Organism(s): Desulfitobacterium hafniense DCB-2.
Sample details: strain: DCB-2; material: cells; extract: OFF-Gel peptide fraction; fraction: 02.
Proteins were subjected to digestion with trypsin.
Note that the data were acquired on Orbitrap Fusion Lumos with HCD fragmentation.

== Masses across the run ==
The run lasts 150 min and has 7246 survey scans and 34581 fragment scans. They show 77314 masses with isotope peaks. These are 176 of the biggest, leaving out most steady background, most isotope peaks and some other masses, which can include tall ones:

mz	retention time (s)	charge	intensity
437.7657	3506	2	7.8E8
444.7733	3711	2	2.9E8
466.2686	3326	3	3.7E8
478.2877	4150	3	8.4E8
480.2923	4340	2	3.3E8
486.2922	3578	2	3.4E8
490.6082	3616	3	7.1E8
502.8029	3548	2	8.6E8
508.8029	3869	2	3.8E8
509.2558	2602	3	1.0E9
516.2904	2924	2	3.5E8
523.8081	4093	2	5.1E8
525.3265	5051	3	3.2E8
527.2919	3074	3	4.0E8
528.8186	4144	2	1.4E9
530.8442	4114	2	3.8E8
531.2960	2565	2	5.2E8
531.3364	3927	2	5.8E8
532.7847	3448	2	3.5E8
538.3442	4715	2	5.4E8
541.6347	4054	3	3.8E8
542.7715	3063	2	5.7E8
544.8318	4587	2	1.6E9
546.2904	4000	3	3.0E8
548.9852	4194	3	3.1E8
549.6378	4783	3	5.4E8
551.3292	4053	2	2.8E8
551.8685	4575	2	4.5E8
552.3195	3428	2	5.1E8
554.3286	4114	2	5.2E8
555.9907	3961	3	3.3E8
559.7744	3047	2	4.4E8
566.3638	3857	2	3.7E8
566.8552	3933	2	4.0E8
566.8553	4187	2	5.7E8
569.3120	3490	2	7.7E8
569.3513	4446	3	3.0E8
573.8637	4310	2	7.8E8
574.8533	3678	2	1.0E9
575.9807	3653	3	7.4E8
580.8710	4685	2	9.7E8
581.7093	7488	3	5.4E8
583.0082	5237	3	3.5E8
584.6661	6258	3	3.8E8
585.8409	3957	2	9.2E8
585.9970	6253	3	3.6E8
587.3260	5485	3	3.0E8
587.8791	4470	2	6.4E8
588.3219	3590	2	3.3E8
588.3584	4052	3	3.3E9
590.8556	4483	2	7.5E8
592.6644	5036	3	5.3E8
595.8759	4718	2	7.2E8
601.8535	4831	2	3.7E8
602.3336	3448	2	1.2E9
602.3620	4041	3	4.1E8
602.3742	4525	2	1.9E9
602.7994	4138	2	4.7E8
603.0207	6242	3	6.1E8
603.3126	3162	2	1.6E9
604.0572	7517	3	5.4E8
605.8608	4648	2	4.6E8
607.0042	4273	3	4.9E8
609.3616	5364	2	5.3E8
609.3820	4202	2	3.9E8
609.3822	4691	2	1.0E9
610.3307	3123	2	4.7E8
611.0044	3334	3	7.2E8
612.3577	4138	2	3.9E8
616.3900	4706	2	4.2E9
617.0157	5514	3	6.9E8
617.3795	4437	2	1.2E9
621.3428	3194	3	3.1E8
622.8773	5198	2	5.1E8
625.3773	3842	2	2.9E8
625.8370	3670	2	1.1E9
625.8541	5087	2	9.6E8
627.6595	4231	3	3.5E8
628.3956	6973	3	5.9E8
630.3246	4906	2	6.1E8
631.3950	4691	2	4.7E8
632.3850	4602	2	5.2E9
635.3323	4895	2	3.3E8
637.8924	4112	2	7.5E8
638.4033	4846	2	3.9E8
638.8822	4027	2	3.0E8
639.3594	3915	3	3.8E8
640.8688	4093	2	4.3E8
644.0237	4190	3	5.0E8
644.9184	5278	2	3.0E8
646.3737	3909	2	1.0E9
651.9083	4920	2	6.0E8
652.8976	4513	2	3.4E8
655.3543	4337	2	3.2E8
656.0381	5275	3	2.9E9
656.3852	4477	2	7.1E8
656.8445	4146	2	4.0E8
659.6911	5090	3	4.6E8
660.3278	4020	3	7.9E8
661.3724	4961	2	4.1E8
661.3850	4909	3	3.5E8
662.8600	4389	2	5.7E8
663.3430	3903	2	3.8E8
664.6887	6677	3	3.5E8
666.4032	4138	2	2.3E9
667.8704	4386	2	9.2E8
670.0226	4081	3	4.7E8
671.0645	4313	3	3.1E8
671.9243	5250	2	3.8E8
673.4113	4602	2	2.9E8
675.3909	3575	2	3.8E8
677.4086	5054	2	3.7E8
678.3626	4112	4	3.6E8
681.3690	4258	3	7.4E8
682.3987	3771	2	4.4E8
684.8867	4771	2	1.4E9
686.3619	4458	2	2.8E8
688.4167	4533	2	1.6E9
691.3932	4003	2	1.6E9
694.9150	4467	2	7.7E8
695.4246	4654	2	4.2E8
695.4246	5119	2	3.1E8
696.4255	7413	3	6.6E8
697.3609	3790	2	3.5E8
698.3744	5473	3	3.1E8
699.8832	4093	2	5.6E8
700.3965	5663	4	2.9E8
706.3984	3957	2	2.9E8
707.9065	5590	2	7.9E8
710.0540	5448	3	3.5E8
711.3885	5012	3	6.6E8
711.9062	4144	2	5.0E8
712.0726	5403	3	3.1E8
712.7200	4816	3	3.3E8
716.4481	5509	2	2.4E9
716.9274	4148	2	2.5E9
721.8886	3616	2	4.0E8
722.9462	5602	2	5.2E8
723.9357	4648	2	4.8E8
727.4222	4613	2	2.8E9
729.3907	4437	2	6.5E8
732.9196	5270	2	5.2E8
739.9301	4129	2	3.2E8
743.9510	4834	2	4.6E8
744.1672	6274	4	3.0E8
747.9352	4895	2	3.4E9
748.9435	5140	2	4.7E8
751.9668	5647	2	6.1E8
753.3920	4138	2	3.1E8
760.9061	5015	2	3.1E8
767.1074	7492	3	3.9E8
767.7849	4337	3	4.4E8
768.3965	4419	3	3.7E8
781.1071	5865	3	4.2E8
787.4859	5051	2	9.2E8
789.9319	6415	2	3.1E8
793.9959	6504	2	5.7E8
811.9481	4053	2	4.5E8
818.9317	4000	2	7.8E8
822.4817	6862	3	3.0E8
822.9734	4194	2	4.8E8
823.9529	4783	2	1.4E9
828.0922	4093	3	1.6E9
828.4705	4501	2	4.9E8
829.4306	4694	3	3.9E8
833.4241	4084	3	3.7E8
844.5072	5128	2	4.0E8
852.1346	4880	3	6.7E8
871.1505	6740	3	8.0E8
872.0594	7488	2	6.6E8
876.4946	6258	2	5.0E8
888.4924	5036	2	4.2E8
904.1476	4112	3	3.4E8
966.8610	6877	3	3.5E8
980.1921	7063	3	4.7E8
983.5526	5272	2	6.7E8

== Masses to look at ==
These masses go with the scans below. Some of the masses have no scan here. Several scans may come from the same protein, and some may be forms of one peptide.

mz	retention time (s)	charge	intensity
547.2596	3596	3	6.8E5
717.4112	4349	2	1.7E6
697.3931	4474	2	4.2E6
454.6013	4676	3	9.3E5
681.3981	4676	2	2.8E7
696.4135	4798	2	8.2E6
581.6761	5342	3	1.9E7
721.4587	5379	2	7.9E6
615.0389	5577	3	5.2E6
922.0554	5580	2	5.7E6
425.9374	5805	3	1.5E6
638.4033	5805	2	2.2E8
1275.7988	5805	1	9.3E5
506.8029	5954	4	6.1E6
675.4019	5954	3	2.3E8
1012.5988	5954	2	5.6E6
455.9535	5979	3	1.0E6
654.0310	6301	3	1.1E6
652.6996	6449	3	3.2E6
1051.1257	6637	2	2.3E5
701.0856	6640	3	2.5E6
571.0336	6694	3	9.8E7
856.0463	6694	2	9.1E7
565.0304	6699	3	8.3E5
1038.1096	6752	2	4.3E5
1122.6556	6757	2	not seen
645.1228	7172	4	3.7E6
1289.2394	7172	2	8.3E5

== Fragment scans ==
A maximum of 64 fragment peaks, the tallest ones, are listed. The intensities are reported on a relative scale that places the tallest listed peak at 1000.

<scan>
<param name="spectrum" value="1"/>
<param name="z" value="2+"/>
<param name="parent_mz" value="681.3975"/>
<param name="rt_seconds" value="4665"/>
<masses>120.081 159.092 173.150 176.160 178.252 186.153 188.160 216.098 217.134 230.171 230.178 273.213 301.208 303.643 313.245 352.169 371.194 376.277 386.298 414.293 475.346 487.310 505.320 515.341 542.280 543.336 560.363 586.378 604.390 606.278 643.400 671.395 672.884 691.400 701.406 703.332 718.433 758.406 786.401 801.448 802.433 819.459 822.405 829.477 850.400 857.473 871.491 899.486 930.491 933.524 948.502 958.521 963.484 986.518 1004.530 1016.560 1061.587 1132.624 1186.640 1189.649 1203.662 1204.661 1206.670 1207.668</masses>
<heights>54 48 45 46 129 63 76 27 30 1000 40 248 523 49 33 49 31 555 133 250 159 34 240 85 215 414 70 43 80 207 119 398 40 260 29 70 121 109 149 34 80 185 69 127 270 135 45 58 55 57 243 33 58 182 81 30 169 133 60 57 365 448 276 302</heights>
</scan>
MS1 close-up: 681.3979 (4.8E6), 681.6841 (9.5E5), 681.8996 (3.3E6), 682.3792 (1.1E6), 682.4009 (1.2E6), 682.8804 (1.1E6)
Best hit: [TMT6plex]-AIEQWEK[TMT6plex]
Posterior probability: 99%
Fragment assignments: tag ion 230.171, y1 376.277, b1 301.208, b3 543.336, b4 671.395, y3 691.400, b2 414.293, a1 273.213, y5 948.502, y2 505.320, y4 819.459, b6 986.518, y6 1061.587, b5 857.473, a2 386.298, a5 829.477, a4 643.400, a3 515.341, y4-NH3 802.433, y5-H2O 930.491, imm. W 159.092, precursor-NH3^2+ 672.884, y4-H2O 801.448, y2-H2O 487.310, a6 958.521, internal IEQ 371.194

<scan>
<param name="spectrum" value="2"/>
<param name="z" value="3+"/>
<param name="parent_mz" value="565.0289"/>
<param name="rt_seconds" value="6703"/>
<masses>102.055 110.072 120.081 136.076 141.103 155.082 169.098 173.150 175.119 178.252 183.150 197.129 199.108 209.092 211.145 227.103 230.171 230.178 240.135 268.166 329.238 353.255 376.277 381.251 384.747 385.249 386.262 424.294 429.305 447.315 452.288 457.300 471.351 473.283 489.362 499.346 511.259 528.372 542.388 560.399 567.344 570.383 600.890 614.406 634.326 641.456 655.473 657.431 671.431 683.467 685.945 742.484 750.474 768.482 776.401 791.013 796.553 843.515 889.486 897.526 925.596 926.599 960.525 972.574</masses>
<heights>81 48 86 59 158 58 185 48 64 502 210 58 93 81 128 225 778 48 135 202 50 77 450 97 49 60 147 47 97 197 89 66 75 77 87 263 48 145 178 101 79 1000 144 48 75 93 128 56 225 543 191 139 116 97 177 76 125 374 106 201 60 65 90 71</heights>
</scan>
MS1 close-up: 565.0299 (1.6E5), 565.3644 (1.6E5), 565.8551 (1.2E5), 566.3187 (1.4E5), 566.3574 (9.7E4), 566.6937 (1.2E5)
Best hit: [TMT6plex]-VGLAILEPE[Dehydrated]IAK[TMT6plex]
Posterior probability: 90%
Fragment assignments: b4 570.383, tag ion 230.171, b5 683.467, y1 376.277, b3 499.346, y4 671.431, y6 897.526, y2 447.315, y3-H2O 542.388, b2 386.262, a5 655.473, b6 796.553, y5-H2O 750.474, y3 560.399, y2-H2O 429.305, y5 768.482, imm. E 102.055, a3 471.351, b7 M+1 926.599, b7 925.596, b1 329.238, y5^2+ 384.747

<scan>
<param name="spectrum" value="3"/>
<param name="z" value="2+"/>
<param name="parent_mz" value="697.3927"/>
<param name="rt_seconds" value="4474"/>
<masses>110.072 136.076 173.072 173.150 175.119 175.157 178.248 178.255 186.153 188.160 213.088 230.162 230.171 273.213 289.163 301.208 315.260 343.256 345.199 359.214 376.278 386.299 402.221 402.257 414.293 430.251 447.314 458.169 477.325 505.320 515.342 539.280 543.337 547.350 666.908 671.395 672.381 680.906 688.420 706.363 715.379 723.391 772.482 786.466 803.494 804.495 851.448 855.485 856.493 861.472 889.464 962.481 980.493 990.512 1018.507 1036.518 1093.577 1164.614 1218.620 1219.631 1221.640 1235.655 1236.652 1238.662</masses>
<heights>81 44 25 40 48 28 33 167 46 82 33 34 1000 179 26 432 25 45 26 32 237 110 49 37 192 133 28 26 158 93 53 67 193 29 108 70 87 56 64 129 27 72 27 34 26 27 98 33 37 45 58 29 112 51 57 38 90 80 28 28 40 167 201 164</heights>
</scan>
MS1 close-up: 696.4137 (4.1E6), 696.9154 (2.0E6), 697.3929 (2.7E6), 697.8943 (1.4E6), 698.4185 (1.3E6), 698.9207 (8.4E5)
Against scan 1, this peptide measures about 31.99 Da heavier. The peaks in common include scan 1's b1, b2, b3, b4, y1 and y2. Shifted by that mass: scan 1's b5 to 889.464, b6 to 1018.507, y3 to 723.391, y4 to 851.448, y5 to 980.493.
Best hit: [TMT6plex]-AIEQW[Dioxidation]EK[TMT6plex]
Posterior probability: 90%
Fragment assignments: tag ion 230.171, b1 301.208, y1 376.278, b3 543.337, b2 414.293, a1 273.213, y3-NH3 706.363, y5 980.493, a2 386.299, y4 851.448, y2 505.320, y6 1093.577, y3 723.391, b4 671.395, b5 889.464, b6 1018.507, a3 515.342, a6 990.512, a5 861.472, y5-H2O 962.481

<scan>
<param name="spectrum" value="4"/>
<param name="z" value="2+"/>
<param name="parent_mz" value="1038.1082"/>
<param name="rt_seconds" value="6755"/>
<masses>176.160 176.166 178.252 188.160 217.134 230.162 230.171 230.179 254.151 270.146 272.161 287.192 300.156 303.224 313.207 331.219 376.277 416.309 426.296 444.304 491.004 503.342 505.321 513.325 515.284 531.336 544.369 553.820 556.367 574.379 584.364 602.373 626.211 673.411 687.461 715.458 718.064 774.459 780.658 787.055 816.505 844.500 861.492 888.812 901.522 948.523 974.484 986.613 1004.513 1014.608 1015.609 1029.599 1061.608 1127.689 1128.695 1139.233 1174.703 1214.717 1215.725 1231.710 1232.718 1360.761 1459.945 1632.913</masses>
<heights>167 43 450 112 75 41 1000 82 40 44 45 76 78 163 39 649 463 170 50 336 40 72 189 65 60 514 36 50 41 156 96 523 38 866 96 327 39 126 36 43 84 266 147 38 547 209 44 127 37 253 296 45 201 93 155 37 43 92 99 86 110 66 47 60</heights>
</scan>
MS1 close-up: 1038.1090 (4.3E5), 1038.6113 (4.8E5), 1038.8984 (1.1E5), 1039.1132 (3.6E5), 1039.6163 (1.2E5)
Best hit: [TMT6plex]-TISALEGILSSTPAEK[TMT6plex]
Posterior probability: 75%
Other contenders: none of these (25%)
Fragment assignments: tag ion 230.171, y4 673.411, b1 331.219, b7 901.522, b4 602.373, b3 531.336, y1 376.277, b2 444.304, b5 715.458, b8 M+1 1015.609, b6 844.500, b8 1014.608, y7 948.523, y8 1061.608, y2 505.321, a2 416.309, a1 303.224, a4 574.379, y6 861.492, a8 986.613, y5 774.459, y10 M+1 1232.718, b10 M+1 1215.725, a5 687.461, b4-H2O 584.364, b9 1127.689, b10 1214.717, y10 1231.710, a6 816.505, internal LEG 300.156, a3 503.342, y11 1360.761, b3-H2O 513.325, b2-H2O 426.296, internal ISA 272.161, precursor-NH3^2+ 1029.599, internal TPA 270.146, y9 1174.703, internal ISA-H2O 254.151

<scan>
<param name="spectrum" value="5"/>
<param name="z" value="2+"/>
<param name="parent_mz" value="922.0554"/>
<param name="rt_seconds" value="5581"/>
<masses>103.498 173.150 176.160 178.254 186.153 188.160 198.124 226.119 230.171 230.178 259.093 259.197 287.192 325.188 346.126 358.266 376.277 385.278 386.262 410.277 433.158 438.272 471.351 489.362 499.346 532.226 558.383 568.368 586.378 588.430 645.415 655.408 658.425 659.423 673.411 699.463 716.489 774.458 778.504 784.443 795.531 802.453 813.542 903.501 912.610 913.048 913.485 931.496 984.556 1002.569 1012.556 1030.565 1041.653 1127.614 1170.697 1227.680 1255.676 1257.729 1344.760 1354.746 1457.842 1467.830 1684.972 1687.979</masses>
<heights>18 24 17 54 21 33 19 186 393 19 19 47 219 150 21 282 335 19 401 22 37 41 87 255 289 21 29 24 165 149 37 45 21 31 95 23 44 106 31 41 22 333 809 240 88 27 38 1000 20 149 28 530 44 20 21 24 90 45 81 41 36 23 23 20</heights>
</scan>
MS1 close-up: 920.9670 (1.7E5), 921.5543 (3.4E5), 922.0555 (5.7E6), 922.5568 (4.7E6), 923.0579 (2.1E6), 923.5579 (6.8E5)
Best hit: [TMT6plex]-GVISSEEVPQVLK[TMT6plex]
Posterior probability: 99%
Fragment assignments: b7 931.496, y5 813.542, b8 1030.565, b2 386.262, tag ion 230.171, y1 376.277, b6 802.453, b3 499.346, a2 358.266, y2 489.362, a7 903.501, b1 287.192, internal PQ 226.119, b4 586.378, internal VPQ 325.188, a8 1002.569, y3 588.430, a6 774.458, b5 673.411, b10 1255.676, y6 912.610, a3 471.351, y10 1344.760, a1 259.197, y9 1257.729, y4 716.489, y7 1041.653, b6-H2O 784.443, internal PQVL 438.272, b11 1354.746, b7-H2O 913.485, internal SSEE 433.158, a5 645.415, y11 1457.842, a4 558.383, b8-H2O 1012.556, precursor-H2O^2+ 913.048, a10 1227.680, b4-H2O 568.368, b12 1467.830, y4-NH3 699.463, y8 1170.697, internal SEE 346.126, b9 1127.614, internal PQ-CO 198.124, internal EE 259.093

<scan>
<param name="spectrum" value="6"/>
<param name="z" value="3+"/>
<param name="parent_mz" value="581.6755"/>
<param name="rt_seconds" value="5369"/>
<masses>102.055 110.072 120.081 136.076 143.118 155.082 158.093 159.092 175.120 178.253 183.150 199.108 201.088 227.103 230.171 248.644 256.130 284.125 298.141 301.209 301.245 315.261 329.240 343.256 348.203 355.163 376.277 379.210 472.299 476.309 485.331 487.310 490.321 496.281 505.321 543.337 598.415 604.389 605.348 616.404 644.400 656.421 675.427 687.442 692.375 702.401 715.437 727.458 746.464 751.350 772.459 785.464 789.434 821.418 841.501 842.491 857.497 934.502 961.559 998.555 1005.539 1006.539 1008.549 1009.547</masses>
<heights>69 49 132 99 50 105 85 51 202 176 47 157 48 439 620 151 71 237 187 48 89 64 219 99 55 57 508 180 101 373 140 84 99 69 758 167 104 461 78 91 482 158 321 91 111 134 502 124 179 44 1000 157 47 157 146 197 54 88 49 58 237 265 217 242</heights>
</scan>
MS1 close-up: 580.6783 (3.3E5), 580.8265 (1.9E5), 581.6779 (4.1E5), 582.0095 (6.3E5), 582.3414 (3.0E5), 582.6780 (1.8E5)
Best hit: [TMT6plex]-ALALENISPDNK[TMT6plex]
Posterior probability: 90%
Fragment assignments: tag ion 230.171, y1 376.277, b6 841.501, b3 485.331, y4 702.401, b5 727.458, b4 598.415, y2 490.321, y3 605.348, imm. E 102.055, y7-H2O 998.555, b1 301.209, y5 789.434
Further peaks fit a co-eluting peptide: [TMT6plex]-VFPAAGPEAAVEK[TMT6plex], 3+, precursor 582.01. Ions: b2 476.309, y2 505.321, y3 604.389, b4 644.400, y4 675.427, b5 715.437, y5 746.464, b6 772.459

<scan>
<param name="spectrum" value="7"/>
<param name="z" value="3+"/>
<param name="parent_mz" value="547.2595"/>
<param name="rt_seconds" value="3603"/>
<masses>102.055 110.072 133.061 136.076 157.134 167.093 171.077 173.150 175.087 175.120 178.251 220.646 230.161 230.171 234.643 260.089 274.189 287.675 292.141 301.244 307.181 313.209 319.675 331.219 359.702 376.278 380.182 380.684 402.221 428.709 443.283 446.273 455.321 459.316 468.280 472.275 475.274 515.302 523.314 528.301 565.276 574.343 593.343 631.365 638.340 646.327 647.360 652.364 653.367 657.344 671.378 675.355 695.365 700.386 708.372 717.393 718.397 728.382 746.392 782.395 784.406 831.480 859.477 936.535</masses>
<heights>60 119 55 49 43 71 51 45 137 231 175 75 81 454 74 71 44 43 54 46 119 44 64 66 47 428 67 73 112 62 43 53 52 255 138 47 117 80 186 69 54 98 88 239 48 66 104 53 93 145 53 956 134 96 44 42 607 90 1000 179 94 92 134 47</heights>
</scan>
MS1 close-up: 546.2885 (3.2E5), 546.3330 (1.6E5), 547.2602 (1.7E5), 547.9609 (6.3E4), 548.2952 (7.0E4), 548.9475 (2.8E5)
Best hit: [TMT6plex]-THM[Oxidation]SDDDFSAIR
Posterior probability: 70%
Other contenders: none of these (30%)
Fragment assignments: tag ion 230.171, y1 175.120, b2 468.280, imm. H 110.072, y5 593.343, b2^2+ 234.643, b1 331.219, y4 446.273, y6 708.372

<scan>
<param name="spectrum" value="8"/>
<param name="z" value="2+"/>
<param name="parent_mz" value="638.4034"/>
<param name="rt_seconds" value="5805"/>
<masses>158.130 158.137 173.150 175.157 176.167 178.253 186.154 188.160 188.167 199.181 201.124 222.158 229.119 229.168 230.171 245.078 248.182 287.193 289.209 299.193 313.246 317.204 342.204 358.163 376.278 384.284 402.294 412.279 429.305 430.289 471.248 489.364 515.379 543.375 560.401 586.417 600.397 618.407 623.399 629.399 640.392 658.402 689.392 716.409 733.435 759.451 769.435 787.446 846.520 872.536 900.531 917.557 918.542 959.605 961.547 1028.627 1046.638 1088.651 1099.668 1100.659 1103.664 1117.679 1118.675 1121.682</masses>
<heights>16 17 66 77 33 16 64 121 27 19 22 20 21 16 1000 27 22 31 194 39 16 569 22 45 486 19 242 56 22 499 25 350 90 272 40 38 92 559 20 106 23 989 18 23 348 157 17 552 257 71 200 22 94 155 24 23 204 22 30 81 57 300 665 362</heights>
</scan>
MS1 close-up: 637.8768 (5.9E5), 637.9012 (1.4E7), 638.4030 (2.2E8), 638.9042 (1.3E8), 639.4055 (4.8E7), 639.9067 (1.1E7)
Best hit: [TMT6plex]-SLLDELK[TMT6plex]
Posterior probability: 99%
Fragment assignments: tag ion 230.171, b4 658.402, b1 317.204, y3 618.407, b5 787.446, b2 430.289, y1 376.278, y2 489.364, y4 733.435, b3 543.375, y5 846.520, a2 402.294, b6 900.531, a1 289.209, a5 759.451, y6 959.605, precursor-H2O^2+ 629.399, y3-H2O 600.397, a3 515.379, a6 872.536, b2-H2O 412.279, internal LDE 358.163, internal DE 245.078, internal LLDE 471.248, y4-NH3 716.409, b4-H2O 640.392, internal LD-CO 201.124, internal LLD 342.204, internal LD 229.119, b5-H2O 769.435

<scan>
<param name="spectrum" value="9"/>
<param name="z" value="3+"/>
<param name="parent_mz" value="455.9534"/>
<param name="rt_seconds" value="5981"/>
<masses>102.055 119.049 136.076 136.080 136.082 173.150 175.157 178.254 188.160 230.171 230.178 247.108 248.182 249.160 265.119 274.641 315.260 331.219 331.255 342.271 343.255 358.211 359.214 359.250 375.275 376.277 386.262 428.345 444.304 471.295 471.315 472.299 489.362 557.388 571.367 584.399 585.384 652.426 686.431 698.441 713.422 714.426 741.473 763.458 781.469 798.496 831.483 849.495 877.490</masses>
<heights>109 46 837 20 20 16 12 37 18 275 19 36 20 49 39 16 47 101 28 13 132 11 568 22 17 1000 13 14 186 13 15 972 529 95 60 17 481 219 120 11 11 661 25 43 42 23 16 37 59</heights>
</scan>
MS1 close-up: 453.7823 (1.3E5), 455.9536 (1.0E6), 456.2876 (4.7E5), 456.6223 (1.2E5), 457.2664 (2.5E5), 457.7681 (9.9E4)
Best hit: [TMT6plex]-EIIEYLK[TMT6plex]
Posterior probability: 60%
Other contenders: [TMT6plex]-ELIEYLK[TMT6plex] (40%)
Fragment assignments for the leading candidate: y1 376.277, b2 472.299, imm. Y 136.076, b4 714.426, b1 359.214, y2 489.362, b3 585.384, tag ion 230.171, y3 652.426, a2 444.304, a4 686.431, imm. E 102.055, a1 331.219, a3 557.388, b5 877.490, y4-H2O 763.458, y4 781.469, a5 849.495, y1-NH3 359.250

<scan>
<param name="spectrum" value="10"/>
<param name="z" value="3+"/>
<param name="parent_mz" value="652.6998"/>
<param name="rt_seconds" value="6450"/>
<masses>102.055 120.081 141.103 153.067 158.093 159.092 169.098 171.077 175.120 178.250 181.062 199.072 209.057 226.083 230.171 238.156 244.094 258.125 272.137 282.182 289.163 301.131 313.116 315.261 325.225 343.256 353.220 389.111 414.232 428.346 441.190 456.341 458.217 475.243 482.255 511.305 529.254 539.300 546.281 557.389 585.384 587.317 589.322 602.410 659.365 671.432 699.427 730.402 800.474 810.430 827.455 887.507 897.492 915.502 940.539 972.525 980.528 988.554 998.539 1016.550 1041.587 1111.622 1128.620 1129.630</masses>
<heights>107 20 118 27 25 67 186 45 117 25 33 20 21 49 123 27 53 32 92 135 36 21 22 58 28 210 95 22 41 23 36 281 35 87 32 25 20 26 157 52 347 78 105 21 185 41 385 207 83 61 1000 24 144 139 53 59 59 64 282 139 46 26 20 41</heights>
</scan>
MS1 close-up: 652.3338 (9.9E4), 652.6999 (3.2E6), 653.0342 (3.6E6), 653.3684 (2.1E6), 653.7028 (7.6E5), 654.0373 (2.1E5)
Best hit: [TMT6plex]-ILENESTLPALAWNR
Posterior probability: 99%
Fragment assignments: y7 827.455, b4 699.427, b3 585.384, b7-H2O 998.539, b2 456.341, b1 343.256, y6 730.402, internal PA 169.098, y5 659.365, y4 546.281, b6-H2O 897.492, b6 915.502, b7 1016.550, internal LPA 282.182, tag ion 230.171, internal PA-CO 141.103, y1 175.120, imm. E 102.055, internal PALA 353.220, y2-NH3 272.137, y3 475.243, imm. W 159.092, a7 988.554, y7-NH3 810.430, a1 315.261, y8 940.539, internal EN 244.094, a3 557.389, internal EN-H2O 226.083, y9 1041.587, y7^2+ 414.232, a4 671.432, b8 1129.630, y2 289.163, y3-NH3 458.217, internal AW 258.125, internal PALAW 539.300, b8-H2O 1111.622, y1-NH3 158.093, a6 887.507, a2 428.346, internal WN 301.131, y4-NH3 529.254, y10 1128.620

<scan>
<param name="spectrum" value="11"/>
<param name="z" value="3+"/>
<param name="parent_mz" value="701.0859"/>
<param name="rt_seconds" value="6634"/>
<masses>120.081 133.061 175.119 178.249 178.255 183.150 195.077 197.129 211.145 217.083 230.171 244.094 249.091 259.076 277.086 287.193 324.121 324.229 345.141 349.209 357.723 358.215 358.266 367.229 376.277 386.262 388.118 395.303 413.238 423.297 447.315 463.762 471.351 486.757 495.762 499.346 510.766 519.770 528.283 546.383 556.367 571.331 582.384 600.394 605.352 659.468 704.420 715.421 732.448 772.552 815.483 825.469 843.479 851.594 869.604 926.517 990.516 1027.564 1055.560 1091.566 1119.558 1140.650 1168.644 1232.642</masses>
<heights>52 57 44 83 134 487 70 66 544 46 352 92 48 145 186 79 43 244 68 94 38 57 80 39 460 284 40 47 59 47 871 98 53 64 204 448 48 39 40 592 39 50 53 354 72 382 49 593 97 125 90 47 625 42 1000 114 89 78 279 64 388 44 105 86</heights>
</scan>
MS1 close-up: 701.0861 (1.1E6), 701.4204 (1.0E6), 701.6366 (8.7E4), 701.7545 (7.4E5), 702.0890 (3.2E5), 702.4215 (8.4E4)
Best hit: [TMT6plex]-GVLTDQM[Oxidation]EIPLLVAK[TMT6plex]
Posterior probability: 99%
Fragment assignments: y6 869.604, y2 447.315, b6 843.479, b5 715.421, y3 546.383, internal IP 211.145, internal IP-CO 183.150, y1 376.277, b3 499.346, b8 1119.558, y4 659.468, b4 600.394, tag ion 230.171, b2 386.262, b8-CH4SO 1055.560, internal IPL 324.229, internal M[Oxidation]E 277.086, internal M[Oxidation]E-H2O 259.076, y5 772.552, b7-CH4SO 926.517, b9-CH4SO 1168.644, internal DQ 244.094, a6 815.483, b7 990.516, b9 1232.642, a2 358.266, b1 287.193, internal TDQ 345.141, a8 1091.566, b4-H2O 582.384, a3 471.351, internal M[Oxidation]E-CO 249.091, b6-H2O 825.469, internal PLLV 423.297, internal TD 217.083, y8^2+ 556.367

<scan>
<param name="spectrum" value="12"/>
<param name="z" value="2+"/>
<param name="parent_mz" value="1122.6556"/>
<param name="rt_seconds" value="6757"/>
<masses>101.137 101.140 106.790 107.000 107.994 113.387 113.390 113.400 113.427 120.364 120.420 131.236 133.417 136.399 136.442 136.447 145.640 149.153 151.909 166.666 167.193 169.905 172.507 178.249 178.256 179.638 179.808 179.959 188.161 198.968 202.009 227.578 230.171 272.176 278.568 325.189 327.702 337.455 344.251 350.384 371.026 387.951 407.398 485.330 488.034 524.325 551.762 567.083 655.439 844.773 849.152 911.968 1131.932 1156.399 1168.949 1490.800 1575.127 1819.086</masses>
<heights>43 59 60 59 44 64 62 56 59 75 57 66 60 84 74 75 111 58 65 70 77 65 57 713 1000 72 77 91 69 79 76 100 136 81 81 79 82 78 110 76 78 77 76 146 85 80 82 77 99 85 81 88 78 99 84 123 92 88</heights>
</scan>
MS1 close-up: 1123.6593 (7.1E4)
Best hit: no reliable match

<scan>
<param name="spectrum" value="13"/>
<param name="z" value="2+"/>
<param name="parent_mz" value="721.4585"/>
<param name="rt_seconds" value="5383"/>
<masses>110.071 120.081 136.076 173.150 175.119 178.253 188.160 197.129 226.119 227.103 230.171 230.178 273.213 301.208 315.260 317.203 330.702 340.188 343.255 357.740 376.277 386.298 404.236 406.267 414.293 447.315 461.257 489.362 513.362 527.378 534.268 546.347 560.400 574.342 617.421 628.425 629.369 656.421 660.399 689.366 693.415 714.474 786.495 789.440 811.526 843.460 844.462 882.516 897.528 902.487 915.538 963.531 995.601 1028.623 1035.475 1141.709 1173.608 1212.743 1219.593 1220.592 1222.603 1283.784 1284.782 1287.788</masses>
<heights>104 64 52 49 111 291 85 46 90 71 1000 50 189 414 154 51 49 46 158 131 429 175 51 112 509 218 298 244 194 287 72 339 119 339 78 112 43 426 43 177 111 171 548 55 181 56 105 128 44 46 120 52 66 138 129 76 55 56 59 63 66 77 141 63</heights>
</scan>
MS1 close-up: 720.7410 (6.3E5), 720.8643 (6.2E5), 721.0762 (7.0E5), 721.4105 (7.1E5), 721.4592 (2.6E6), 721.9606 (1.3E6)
Relative to scan 2, this peptide measures about 251.16 Da lighter. Recurring here: scan 2's y1, y2 and y3.
Best hit: [TMT6plex]-AILEPEIAK[TMT6plex]
Posterior probability: 99%
Fragment assignments: tag ion 230.171, y5 786.495, b2 414.293, y1 376.277, b4 656.421, b1 301.208, b3 527.378, y2 447.315, a1 273.213, a2 386.298, y7 1028.623, b6 882.516, y6 915.538, y3 560.400, a4 628.425, y8 1141.709, b7 995.601, internal LEP 340.188, y6-H2O 897.528

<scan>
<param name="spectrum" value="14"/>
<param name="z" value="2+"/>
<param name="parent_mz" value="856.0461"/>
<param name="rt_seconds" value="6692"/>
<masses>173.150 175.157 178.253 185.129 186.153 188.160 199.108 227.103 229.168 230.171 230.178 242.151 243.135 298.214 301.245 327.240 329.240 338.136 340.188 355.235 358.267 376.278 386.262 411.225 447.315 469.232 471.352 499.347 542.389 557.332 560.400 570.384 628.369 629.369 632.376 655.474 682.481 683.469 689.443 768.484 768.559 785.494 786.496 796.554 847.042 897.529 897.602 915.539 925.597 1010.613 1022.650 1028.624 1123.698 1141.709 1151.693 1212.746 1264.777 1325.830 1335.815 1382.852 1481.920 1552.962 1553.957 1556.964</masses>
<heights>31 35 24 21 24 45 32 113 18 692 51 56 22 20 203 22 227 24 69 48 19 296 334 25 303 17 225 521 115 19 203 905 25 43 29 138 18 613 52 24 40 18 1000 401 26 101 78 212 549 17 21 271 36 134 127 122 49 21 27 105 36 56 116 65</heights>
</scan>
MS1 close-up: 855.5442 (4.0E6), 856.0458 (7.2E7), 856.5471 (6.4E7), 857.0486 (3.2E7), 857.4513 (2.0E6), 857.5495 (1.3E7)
Compared with scan 2, this peptide measures about 18.01 Da heavier. The peaks in common include scan 2's b3, b4, b5, b6, b7, y1, y2 and y3. Moved by the same mass: that scan's y4 to 689.443, y5 to 786.496, y6 to 915.539.
Best hit: [TMT6plex]-VGLAILEPEIAK[TMT6plex]
Posterior probability: 99%
Fragment assignments: y5 786.496, b4 570.384, tag ion 230.171, b5 683.469, b7 925.597, b3 499.347, b6 796.554, b2 386.262, y2 447.315, y1 376.278, y7 1028.624, b1 329.240, a3 471.352, y6 915.539, a1 301.245, y3 560.400, a5 655.474, y8 1141.709, b9 1151.693, y9 1212.746, y3-H2O 542.389, internal EP 227.103, y11 1382.852, y6-H2O 897.529, a7 897.602, internal LEP 340.188, internal GLA 242.151, y4 689.443, b10 1264.777, internal GLAI 355.235, a6 768.559, y8-H2O 1123.698, internal EP-CO 199.108, b11 1335.815, precursor-H2O^2+ 847.042, internal PEIA 411.225, y5-H2O 768.484, internal LE 243.135, y10 1325.830, internal LA 185.129, b8 1022.650, internal LAI 298.214, a2 358.267, y7-H2O 1010.613, internal LEPE 469.232

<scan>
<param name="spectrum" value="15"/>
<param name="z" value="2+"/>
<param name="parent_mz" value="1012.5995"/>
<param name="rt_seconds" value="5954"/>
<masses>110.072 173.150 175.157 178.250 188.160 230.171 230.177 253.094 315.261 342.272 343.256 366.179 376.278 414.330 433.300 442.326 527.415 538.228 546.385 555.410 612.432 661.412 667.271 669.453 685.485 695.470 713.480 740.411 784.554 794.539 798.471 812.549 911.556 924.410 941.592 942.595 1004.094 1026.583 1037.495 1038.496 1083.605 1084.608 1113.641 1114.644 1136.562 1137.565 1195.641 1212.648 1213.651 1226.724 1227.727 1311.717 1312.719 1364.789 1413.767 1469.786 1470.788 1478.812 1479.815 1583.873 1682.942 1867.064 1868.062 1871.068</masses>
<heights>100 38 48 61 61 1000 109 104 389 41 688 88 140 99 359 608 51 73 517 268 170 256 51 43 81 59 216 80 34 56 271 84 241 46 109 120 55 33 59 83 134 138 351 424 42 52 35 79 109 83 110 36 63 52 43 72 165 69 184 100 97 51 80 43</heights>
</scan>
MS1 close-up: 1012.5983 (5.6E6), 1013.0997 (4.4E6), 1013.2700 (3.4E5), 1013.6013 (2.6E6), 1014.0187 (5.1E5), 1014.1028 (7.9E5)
Best hit: [TMT6plex]-IVLGTVEGDIHDIGK[TMT6plex]
Posterior probability: 95%
Other contenders: [TMT6plex]-IVLGTVEGDLHDIGK[TMT6plex] (5%)
Fragment assignments for the leading candidate: tag ion 230.171, b1 343.256, b2 442.326, y3 546.385, b9 M+1 1114.644, a1 315.261, y2 433.300, b9 1113.641, y5 798.471, b3 555.410, y4 661.412, y6 911.556, b5 713.480, b4 612.432, y1 376.278, y8 M+1 1084.608, y8 1083.605, b7 M+1 942.595, b10 M+1 1227.727, b7 941.592, y9 M+1 1213.651, internal HD 253.094, imm. H 110.072, a2 414.330, internal DIH 366.179, b6 812.549, b10 1226.724, a5 685.485, y9 1212.648, y12 1469.786, b12 1478.812, b5-H2O 695.470, b6-H2O 794.539, precursor-NH3^2+ 1004.094, a3 527.415, y10 1311.717, a6 784.554, y7 1026.583

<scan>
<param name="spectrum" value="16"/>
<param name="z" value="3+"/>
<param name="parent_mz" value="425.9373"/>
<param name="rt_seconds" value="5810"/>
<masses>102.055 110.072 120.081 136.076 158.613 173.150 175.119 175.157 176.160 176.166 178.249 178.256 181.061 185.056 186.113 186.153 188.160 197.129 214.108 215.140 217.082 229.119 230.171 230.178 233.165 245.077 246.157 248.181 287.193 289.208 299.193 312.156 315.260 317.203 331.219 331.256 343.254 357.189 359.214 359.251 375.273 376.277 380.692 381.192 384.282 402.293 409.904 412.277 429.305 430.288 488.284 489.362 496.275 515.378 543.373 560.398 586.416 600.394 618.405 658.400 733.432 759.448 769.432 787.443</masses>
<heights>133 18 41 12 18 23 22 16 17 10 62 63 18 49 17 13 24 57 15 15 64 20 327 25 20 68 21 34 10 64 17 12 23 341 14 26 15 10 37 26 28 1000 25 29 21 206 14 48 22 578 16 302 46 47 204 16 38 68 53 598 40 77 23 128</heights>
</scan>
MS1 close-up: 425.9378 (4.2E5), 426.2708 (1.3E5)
The same neutral mass as scan 8, in a different charge state and at about the same time. The peaks in common include scan 8's b2, b3, b4, b5, y1, y2, y3 and y4.
Best hit: [TMT6plex]-SLLDELK[TMT6plex]
Posterior probability: 99%
Fragment assignments: y1 376.277, b4 658.400, b2 430.288, b1 317.203, tag ion 230.171, y2 489.362, a2 402.293, b3 543.373, imm. E 102.055, b5 787.443, a5 759.448, y3-H2O 600.394, internal DE 245.077, a1 289.208, internal DE-CO 217.082, y3 618.405, b2-H2O 412.277, a3 515.378, y4 733.432, y1-NH3 359.251, b5-H2O 769.432, internal LD 229.119

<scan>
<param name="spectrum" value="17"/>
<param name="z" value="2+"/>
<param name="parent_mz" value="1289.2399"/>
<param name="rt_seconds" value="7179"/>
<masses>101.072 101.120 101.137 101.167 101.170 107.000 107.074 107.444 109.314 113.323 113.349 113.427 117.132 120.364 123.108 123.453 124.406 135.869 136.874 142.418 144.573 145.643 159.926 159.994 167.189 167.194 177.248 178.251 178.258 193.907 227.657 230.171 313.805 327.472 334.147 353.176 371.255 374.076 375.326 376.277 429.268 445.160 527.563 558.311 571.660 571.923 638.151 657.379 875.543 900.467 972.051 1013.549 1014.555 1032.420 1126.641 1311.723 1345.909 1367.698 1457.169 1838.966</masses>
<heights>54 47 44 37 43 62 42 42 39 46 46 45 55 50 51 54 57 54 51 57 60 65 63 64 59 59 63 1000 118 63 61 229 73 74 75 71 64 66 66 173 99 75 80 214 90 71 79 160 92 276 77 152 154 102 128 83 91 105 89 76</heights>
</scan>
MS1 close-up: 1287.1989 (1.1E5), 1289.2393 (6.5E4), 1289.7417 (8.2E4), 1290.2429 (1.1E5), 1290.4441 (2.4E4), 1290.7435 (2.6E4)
Best hit: [TMT6plex]-AQEVGADIIGASALLTTTM[Oxidation]IK[TMT6plex]
Posterior probability: 90%
Fragment assignments: b7 900.467, tag ion 230.171, b3 558.311, y1 376.277, b4 657.379, b8 M+1 1014.555, b8 1013.549, b9 1126.641, b2 429.268, y6-CH4SO 875.543, imm. Q 101.072

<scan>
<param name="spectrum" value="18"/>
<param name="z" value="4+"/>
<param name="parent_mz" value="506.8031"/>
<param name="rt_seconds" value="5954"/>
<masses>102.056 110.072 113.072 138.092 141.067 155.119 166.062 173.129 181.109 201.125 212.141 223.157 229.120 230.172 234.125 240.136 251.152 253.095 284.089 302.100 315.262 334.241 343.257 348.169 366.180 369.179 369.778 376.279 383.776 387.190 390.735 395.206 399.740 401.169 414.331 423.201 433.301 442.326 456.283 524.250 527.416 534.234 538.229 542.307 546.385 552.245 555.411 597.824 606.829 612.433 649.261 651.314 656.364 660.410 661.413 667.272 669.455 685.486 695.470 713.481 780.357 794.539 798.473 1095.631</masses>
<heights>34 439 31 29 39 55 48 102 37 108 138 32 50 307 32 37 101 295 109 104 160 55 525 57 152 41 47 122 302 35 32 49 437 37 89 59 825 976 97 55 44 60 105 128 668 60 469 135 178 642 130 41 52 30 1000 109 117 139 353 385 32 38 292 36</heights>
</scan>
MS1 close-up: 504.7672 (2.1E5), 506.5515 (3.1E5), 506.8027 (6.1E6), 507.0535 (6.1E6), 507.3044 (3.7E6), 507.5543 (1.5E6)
The same neutral mass as scan 15, in a different charge state and at about the same time. Shared peaks include scan 15's b3, b4, b5, y1, y2, y3, y4 and y5.
Best hit: [TMT6plex]-IVLGTVEGDIHDIGK[TMT6plex]
Posterior probability: 95%
Other contenders: [TMT6plex]-IVLGTVEGDLHDIGK[TMT6plex] (5%)
Fragment assignments for the leading candidate: y4 661.413, b2 442.326, y2 433.301, y3 546.385, b4 612.433, b1 343.257, b3 555.411, imm. H 110.072, y5^2+ 399.740, b5 713.481, b5-H2O 695.470, tag ion 230.172, internal HD 253.095, y5 798.473, y9^2+ 606.829, a1 315.262, internal DIH 366.180, a5 685.486, y9-H2O^2+ 597.824, y8^2+ 542.307, y1 376.279, internal EGD-H2O 284.089, internal TV 201.125, internal EGD 302.100, internal TV-CO 173.129, internal IH 251.152, y6^2+ 456.283, a2 414.331, internal GDIH 423.201, y10^2+ 656.364, internal VE 229.120, a3 527.416, b6-H2O 794.539, internal VEGD 401.169, b9-H2O 1095.631, internal GTVE 387.190, imm. E 102.056, internal IH-CO 223.157, y5-H2O^2+ 390.735

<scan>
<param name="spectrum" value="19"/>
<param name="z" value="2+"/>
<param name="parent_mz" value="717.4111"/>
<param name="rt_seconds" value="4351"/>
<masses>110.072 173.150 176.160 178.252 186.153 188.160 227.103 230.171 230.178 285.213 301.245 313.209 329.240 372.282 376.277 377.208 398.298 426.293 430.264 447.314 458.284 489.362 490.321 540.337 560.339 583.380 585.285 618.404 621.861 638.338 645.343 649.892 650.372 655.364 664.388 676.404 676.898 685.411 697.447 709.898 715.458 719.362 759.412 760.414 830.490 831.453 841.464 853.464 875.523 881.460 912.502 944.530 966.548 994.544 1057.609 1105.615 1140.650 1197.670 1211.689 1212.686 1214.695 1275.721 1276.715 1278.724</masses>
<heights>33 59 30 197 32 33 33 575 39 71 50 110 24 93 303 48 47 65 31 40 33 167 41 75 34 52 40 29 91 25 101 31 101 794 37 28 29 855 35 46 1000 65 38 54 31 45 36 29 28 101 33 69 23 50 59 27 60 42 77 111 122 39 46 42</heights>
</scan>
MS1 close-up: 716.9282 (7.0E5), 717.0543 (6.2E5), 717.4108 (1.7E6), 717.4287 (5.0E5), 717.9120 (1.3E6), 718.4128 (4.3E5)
Best hit: [TMT6plex]-M[Oxidation]LNDPEIK[TMT6plex]
Posterior probability: 99%
Fragment assignments: y4 715.458, precursor-CH4SO^2+ 685.411, b4-CH4SO 655.364, tag ion 230.171, y1 376.277, y2 489.362, b6-CH4SO 881.460, b3-CH4SO 540.337, y6 944.530, b2-CH4SO 426.293, b4 719.362, y7 1057.609, b7-CH4SO 994.544, b1 377.208, y4-H2O 697.447, y5 830.490, y3 618.404

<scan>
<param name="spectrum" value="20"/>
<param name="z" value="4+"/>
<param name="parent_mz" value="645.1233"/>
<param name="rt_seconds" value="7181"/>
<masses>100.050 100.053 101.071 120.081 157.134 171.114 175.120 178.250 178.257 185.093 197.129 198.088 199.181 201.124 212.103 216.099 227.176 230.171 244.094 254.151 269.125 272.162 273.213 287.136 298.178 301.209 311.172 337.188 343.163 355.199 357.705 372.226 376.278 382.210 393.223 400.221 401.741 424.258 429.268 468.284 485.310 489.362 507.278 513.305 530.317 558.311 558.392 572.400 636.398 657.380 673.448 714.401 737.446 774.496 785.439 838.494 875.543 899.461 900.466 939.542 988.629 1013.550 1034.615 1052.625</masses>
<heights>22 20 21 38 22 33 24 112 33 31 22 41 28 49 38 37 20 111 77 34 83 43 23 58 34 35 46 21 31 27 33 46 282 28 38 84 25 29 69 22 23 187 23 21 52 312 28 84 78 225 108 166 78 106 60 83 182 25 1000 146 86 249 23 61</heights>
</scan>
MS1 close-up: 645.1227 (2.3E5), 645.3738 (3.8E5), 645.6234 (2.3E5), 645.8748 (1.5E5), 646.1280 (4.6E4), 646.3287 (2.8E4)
Same neutral mass as scan 17, in a different charge state and at about the same time. Shared peaks include scan 17's b2, b3, b4, b7, b8 and y1.
Best hit: [TMT6plex]-AQEVGADIIGASALLTTTM[Oxidation]IK[TMT6plex]
Posterior probability: 99%
Fragment assignments: b7 900.466, b3 558.311, y1 376.278, b8 1013.550, b4 657.380, y2 489.362, y6-CH4SO 875.543, b5 714.401, y6 939.542, tag ion 230.171, y4-CH4SO 673.448, y5-CH4SO 774.496, y7-CH4SO 988.629, y3-CH4SO 572.400, y5 838.494, y3 636.398, y4 737.446, internal GAD 244.094, b2 429.268, y7 1052.625, b6 785.439, internal GASA 287.136, a3 530.317, internal SAL 272.162, internal GAS-H2O 198.088, internal GAS 216.099, b1 301.209, internal SAL-H2O 254.151, internal IG 171.114, internal VGAD 343.163, internal II-CO 199.181, a1 273.213, y7-H2O 1034.615, imm. Q 101.071, internal II 227.176

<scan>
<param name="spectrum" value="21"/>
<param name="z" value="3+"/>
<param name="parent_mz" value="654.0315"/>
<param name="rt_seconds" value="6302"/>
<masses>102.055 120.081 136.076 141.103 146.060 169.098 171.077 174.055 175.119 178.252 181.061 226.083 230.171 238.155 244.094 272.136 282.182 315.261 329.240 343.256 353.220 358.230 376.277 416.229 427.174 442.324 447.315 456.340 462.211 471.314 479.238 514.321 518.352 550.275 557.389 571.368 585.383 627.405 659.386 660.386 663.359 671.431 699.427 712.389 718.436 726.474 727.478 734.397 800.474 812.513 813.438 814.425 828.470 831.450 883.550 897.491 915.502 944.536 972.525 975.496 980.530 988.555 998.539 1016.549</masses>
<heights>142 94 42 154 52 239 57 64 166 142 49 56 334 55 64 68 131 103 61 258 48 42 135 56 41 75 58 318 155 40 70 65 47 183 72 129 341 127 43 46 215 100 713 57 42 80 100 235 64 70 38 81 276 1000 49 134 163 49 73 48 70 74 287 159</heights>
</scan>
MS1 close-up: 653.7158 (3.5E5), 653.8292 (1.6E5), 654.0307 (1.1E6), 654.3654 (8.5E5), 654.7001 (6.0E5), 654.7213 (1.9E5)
Compared with scan 10, this peptide measures about 4.00 Da heavier. The peaks in common include that scan's b1, b2, b3, b4, b6, b7 and y1. Shifted by that mass: scan 10's y3 to 479.238, y4 to 550.275, y5 to 663.359, y6 to 734.397, y7 to 831.450.
Best hit: [TMT6plex]-ILENESTLPALAW[Trp->Kynurenin]NR
Posterior probability: 90%
Fragment assignments: y7 831.450, b4 699.427, b3 585.383, tag ion 230.171, b2 456.340, b7-H2O 998.539, b5 828.470, b1 343.256, internal PA 169.098, y6 734.397, y5 663.359, y4 550.275, y1 175.119, b6 915.502, b7 1016.549, y3-NH3 462.211, internal PA-CO 141.103, imm. E 102.055, b6-H2O 897.491, internal LPA 282.182, a1 315.261, a4 671.431, y7-NH3 814.425, a7 988.555, a3 557.389, y3 479.238, y2-NH3 272.136, internal EN 244.094, a5 800.474, y7^2+ 416.229, internal EN-H2O 226.083, y8 944.536, internal PALA 353.220

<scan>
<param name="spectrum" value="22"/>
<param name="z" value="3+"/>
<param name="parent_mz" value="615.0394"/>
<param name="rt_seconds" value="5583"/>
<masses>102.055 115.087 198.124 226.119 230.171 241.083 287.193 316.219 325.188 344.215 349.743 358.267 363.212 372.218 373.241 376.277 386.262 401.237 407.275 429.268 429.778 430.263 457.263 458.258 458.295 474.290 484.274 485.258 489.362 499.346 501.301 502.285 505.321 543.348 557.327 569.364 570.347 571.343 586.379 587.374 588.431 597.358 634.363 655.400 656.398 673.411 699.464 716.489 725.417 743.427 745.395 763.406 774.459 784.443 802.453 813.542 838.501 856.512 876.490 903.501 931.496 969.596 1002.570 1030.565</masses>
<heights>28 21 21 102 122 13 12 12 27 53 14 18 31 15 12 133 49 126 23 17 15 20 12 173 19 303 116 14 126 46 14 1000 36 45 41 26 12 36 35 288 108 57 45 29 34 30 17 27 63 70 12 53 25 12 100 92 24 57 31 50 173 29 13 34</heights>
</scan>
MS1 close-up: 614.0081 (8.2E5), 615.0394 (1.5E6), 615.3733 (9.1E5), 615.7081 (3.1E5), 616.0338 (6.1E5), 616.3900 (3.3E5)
The same neutral mass as scan 5, at another charge and at about the same time. Shared peaks include scan 5's b6, b7, b8, y1, y2, y3, y4 and y5.
Best hit: [TMT6plex]-GVISSEEVPQVLK[TMT6plex]
Posterior probability: 99%
Fragment assignments: b7 931.496, y1 376.277, y2 489.362, tag ion 230.171, y3 588.431, b6 802.453, y5 813.542, a7 903.501, b2 386.262, b3 499.346, b4 586.379, b8 1030.565, b5 673.411, b5-H2O 655.400, imm. E 102.055, internal VPQ 325.188, y4 716.489, a6 774.459, y5^2+ 407.275, a2 358.267, y4-NH3 699.464, a8 1002.570, b1 287.193, b6-H2O 784.443

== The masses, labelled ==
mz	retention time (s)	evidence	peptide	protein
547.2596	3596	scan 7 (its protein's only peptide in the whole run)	[TMT6plex]-THM[Oxidation]SDDDFSAIR (uncertain)	Alkylhydroperoxidase (B8FSN0), if the peptide is right (rests on one peptide)
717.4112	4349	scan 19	[TMT6plex]-M[Oxidation]LNDPEIK[TMT6plex]	PhoH family protein (B8FQT2)
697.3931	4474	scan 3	[TMT6plex]-AIEQW[Dioxidation]EK[TMT6plex]	Tetratricopeptide TPR_2 repeat protein (B8G0H5)
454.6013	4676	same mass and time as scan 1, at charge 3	[TMT6plex]-AIEQWEK[TMT6plex]	Tetratricopeptide TPR_2 repeat protein (B8G0H5)
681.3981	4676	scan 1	[TMT6plex]-AIEQWEK[TMT6plex]	Tetratricopeptide TPR_2 repeat protein (B8G0H5)
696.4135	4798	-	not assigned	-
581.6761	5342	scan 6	[TMT6plex]-ALALENISPDNK[TMT6plex]	Tetratricopeptide TPR_2 repeat protein (B8G0H5)
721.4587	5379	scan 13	[TMT6plex]-AILEPEIAK[TMT6plex]	DSY3155
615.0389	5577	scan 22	[TMT6plex]-GVISSEEVPQVLK[TMT6plex]	Transcriptional regulator, CarD family (B8G1T6)
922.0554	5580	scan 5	[TMT6plex]-GVISSEEVPQVLK[TMT6plex]	Transcriptional regulator, CarD family (B8G1T6)
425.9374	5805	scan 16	[TMT6plex]-SLLDELK[TMT6plex]	DSY3155
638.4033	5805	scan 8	[TMT6plex]-SLLDELK[TMT6plex]	DSY3155
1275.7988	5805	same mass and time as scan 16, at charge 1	[TMT6plex]-SLLDELK[TMT6plex]	DSY3155
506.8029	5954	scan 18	[TMT6plex]-IVLGTVEGDIHDIGK[TMT6plex]	DSY3155
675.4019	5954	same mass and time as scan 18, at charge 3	[TMT6plex]-IVLGTVEGDIHDIGK[TMT6plex]	DSY3155
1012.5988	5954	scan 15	[TMT6plex]-IVLGTVEGDIHDIGK[TMT6plex]	DSY3155
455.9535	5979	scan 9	[TMT6plex]-EIIEYLK[TMT6plex] (I or L uncertain)	DSY3155
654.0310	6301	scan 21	[TMT6plex]-ILENESTLPALAW[Trp->Kynurenin]NR	Transcriptional regulator, CarD family (B8G1T6)
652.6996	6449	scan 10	[TMT6plex]-ILENESTLPALAWNR	Transcriptional regulator, CarD family (B8G1T6)
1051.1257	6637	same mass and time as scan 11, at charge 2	[TMT6plex]-GVLTDQM[Oxidation]EIPLLVAK[TMT6plex]	PhoH family protein (B8FQT2)
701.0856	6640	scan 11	[TMT6plex]-GVLTDQM[Oxidation]EIPLLVAK[TMT6plex]	PhoH family protein (B8FQT2)
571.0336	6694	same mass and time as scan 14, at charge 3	[TMT6plex]-VGLAILEPEIAK[TMT6plex]	DSY3155
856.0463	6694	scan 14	[TMT6plex]-VGLAILEPEIAK[TMT6plex]	DSY3155
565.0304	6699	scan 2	[TMT6plex]-VGLAILEPE[Dehydrated]IAK[TMT6plex]	DSY3155
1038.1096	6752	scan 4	[TMT6plex]-TISALEGILSSTPAEK[TMT6plex] (uncertain)	-
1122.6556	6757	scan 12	not assigned	-
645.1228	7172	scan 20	[TMT6plex]-AQEVGADIIGASALLTTTM[Oxidation]IK[TMT6plex]	DSY3155
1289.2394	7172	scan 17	[TMT6plex]-AQEVGADIIGASALLTTTM[Oxidation]IK[TMT6plex]	DSY3155

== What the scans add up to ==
- Scans 1, 3 and 6: 2 peptides of Tetratricopeptide TPR_2 repeat protein (Dhaf_4917, B8G0H5). These scans cover residues 162-180 of its 214 residues.
- Scans 2, 8, 9, 13, 14, 15, 16, 17, 18 and 20: 6 peptides of Corrinoid protein DSY3155 (DSY3155, Q24SP8). These scans cover residues 4-10, 73-84, 96-110, 140-160 and 163-169 of its 216 residues.
- Scans 5, 10, 21 and 22: 2 peptides of Transcriptional regulator, CarD family (Dhaf_0392, B8G1T6). These scans cover residues 59-86 of its 158 residues.
- Scans 11 and 19: 2 peptides of PhoH family protein (Dhaf_3602, B8FQT2). These scans cover residues 189-203 and 234-241 of its 441 residues.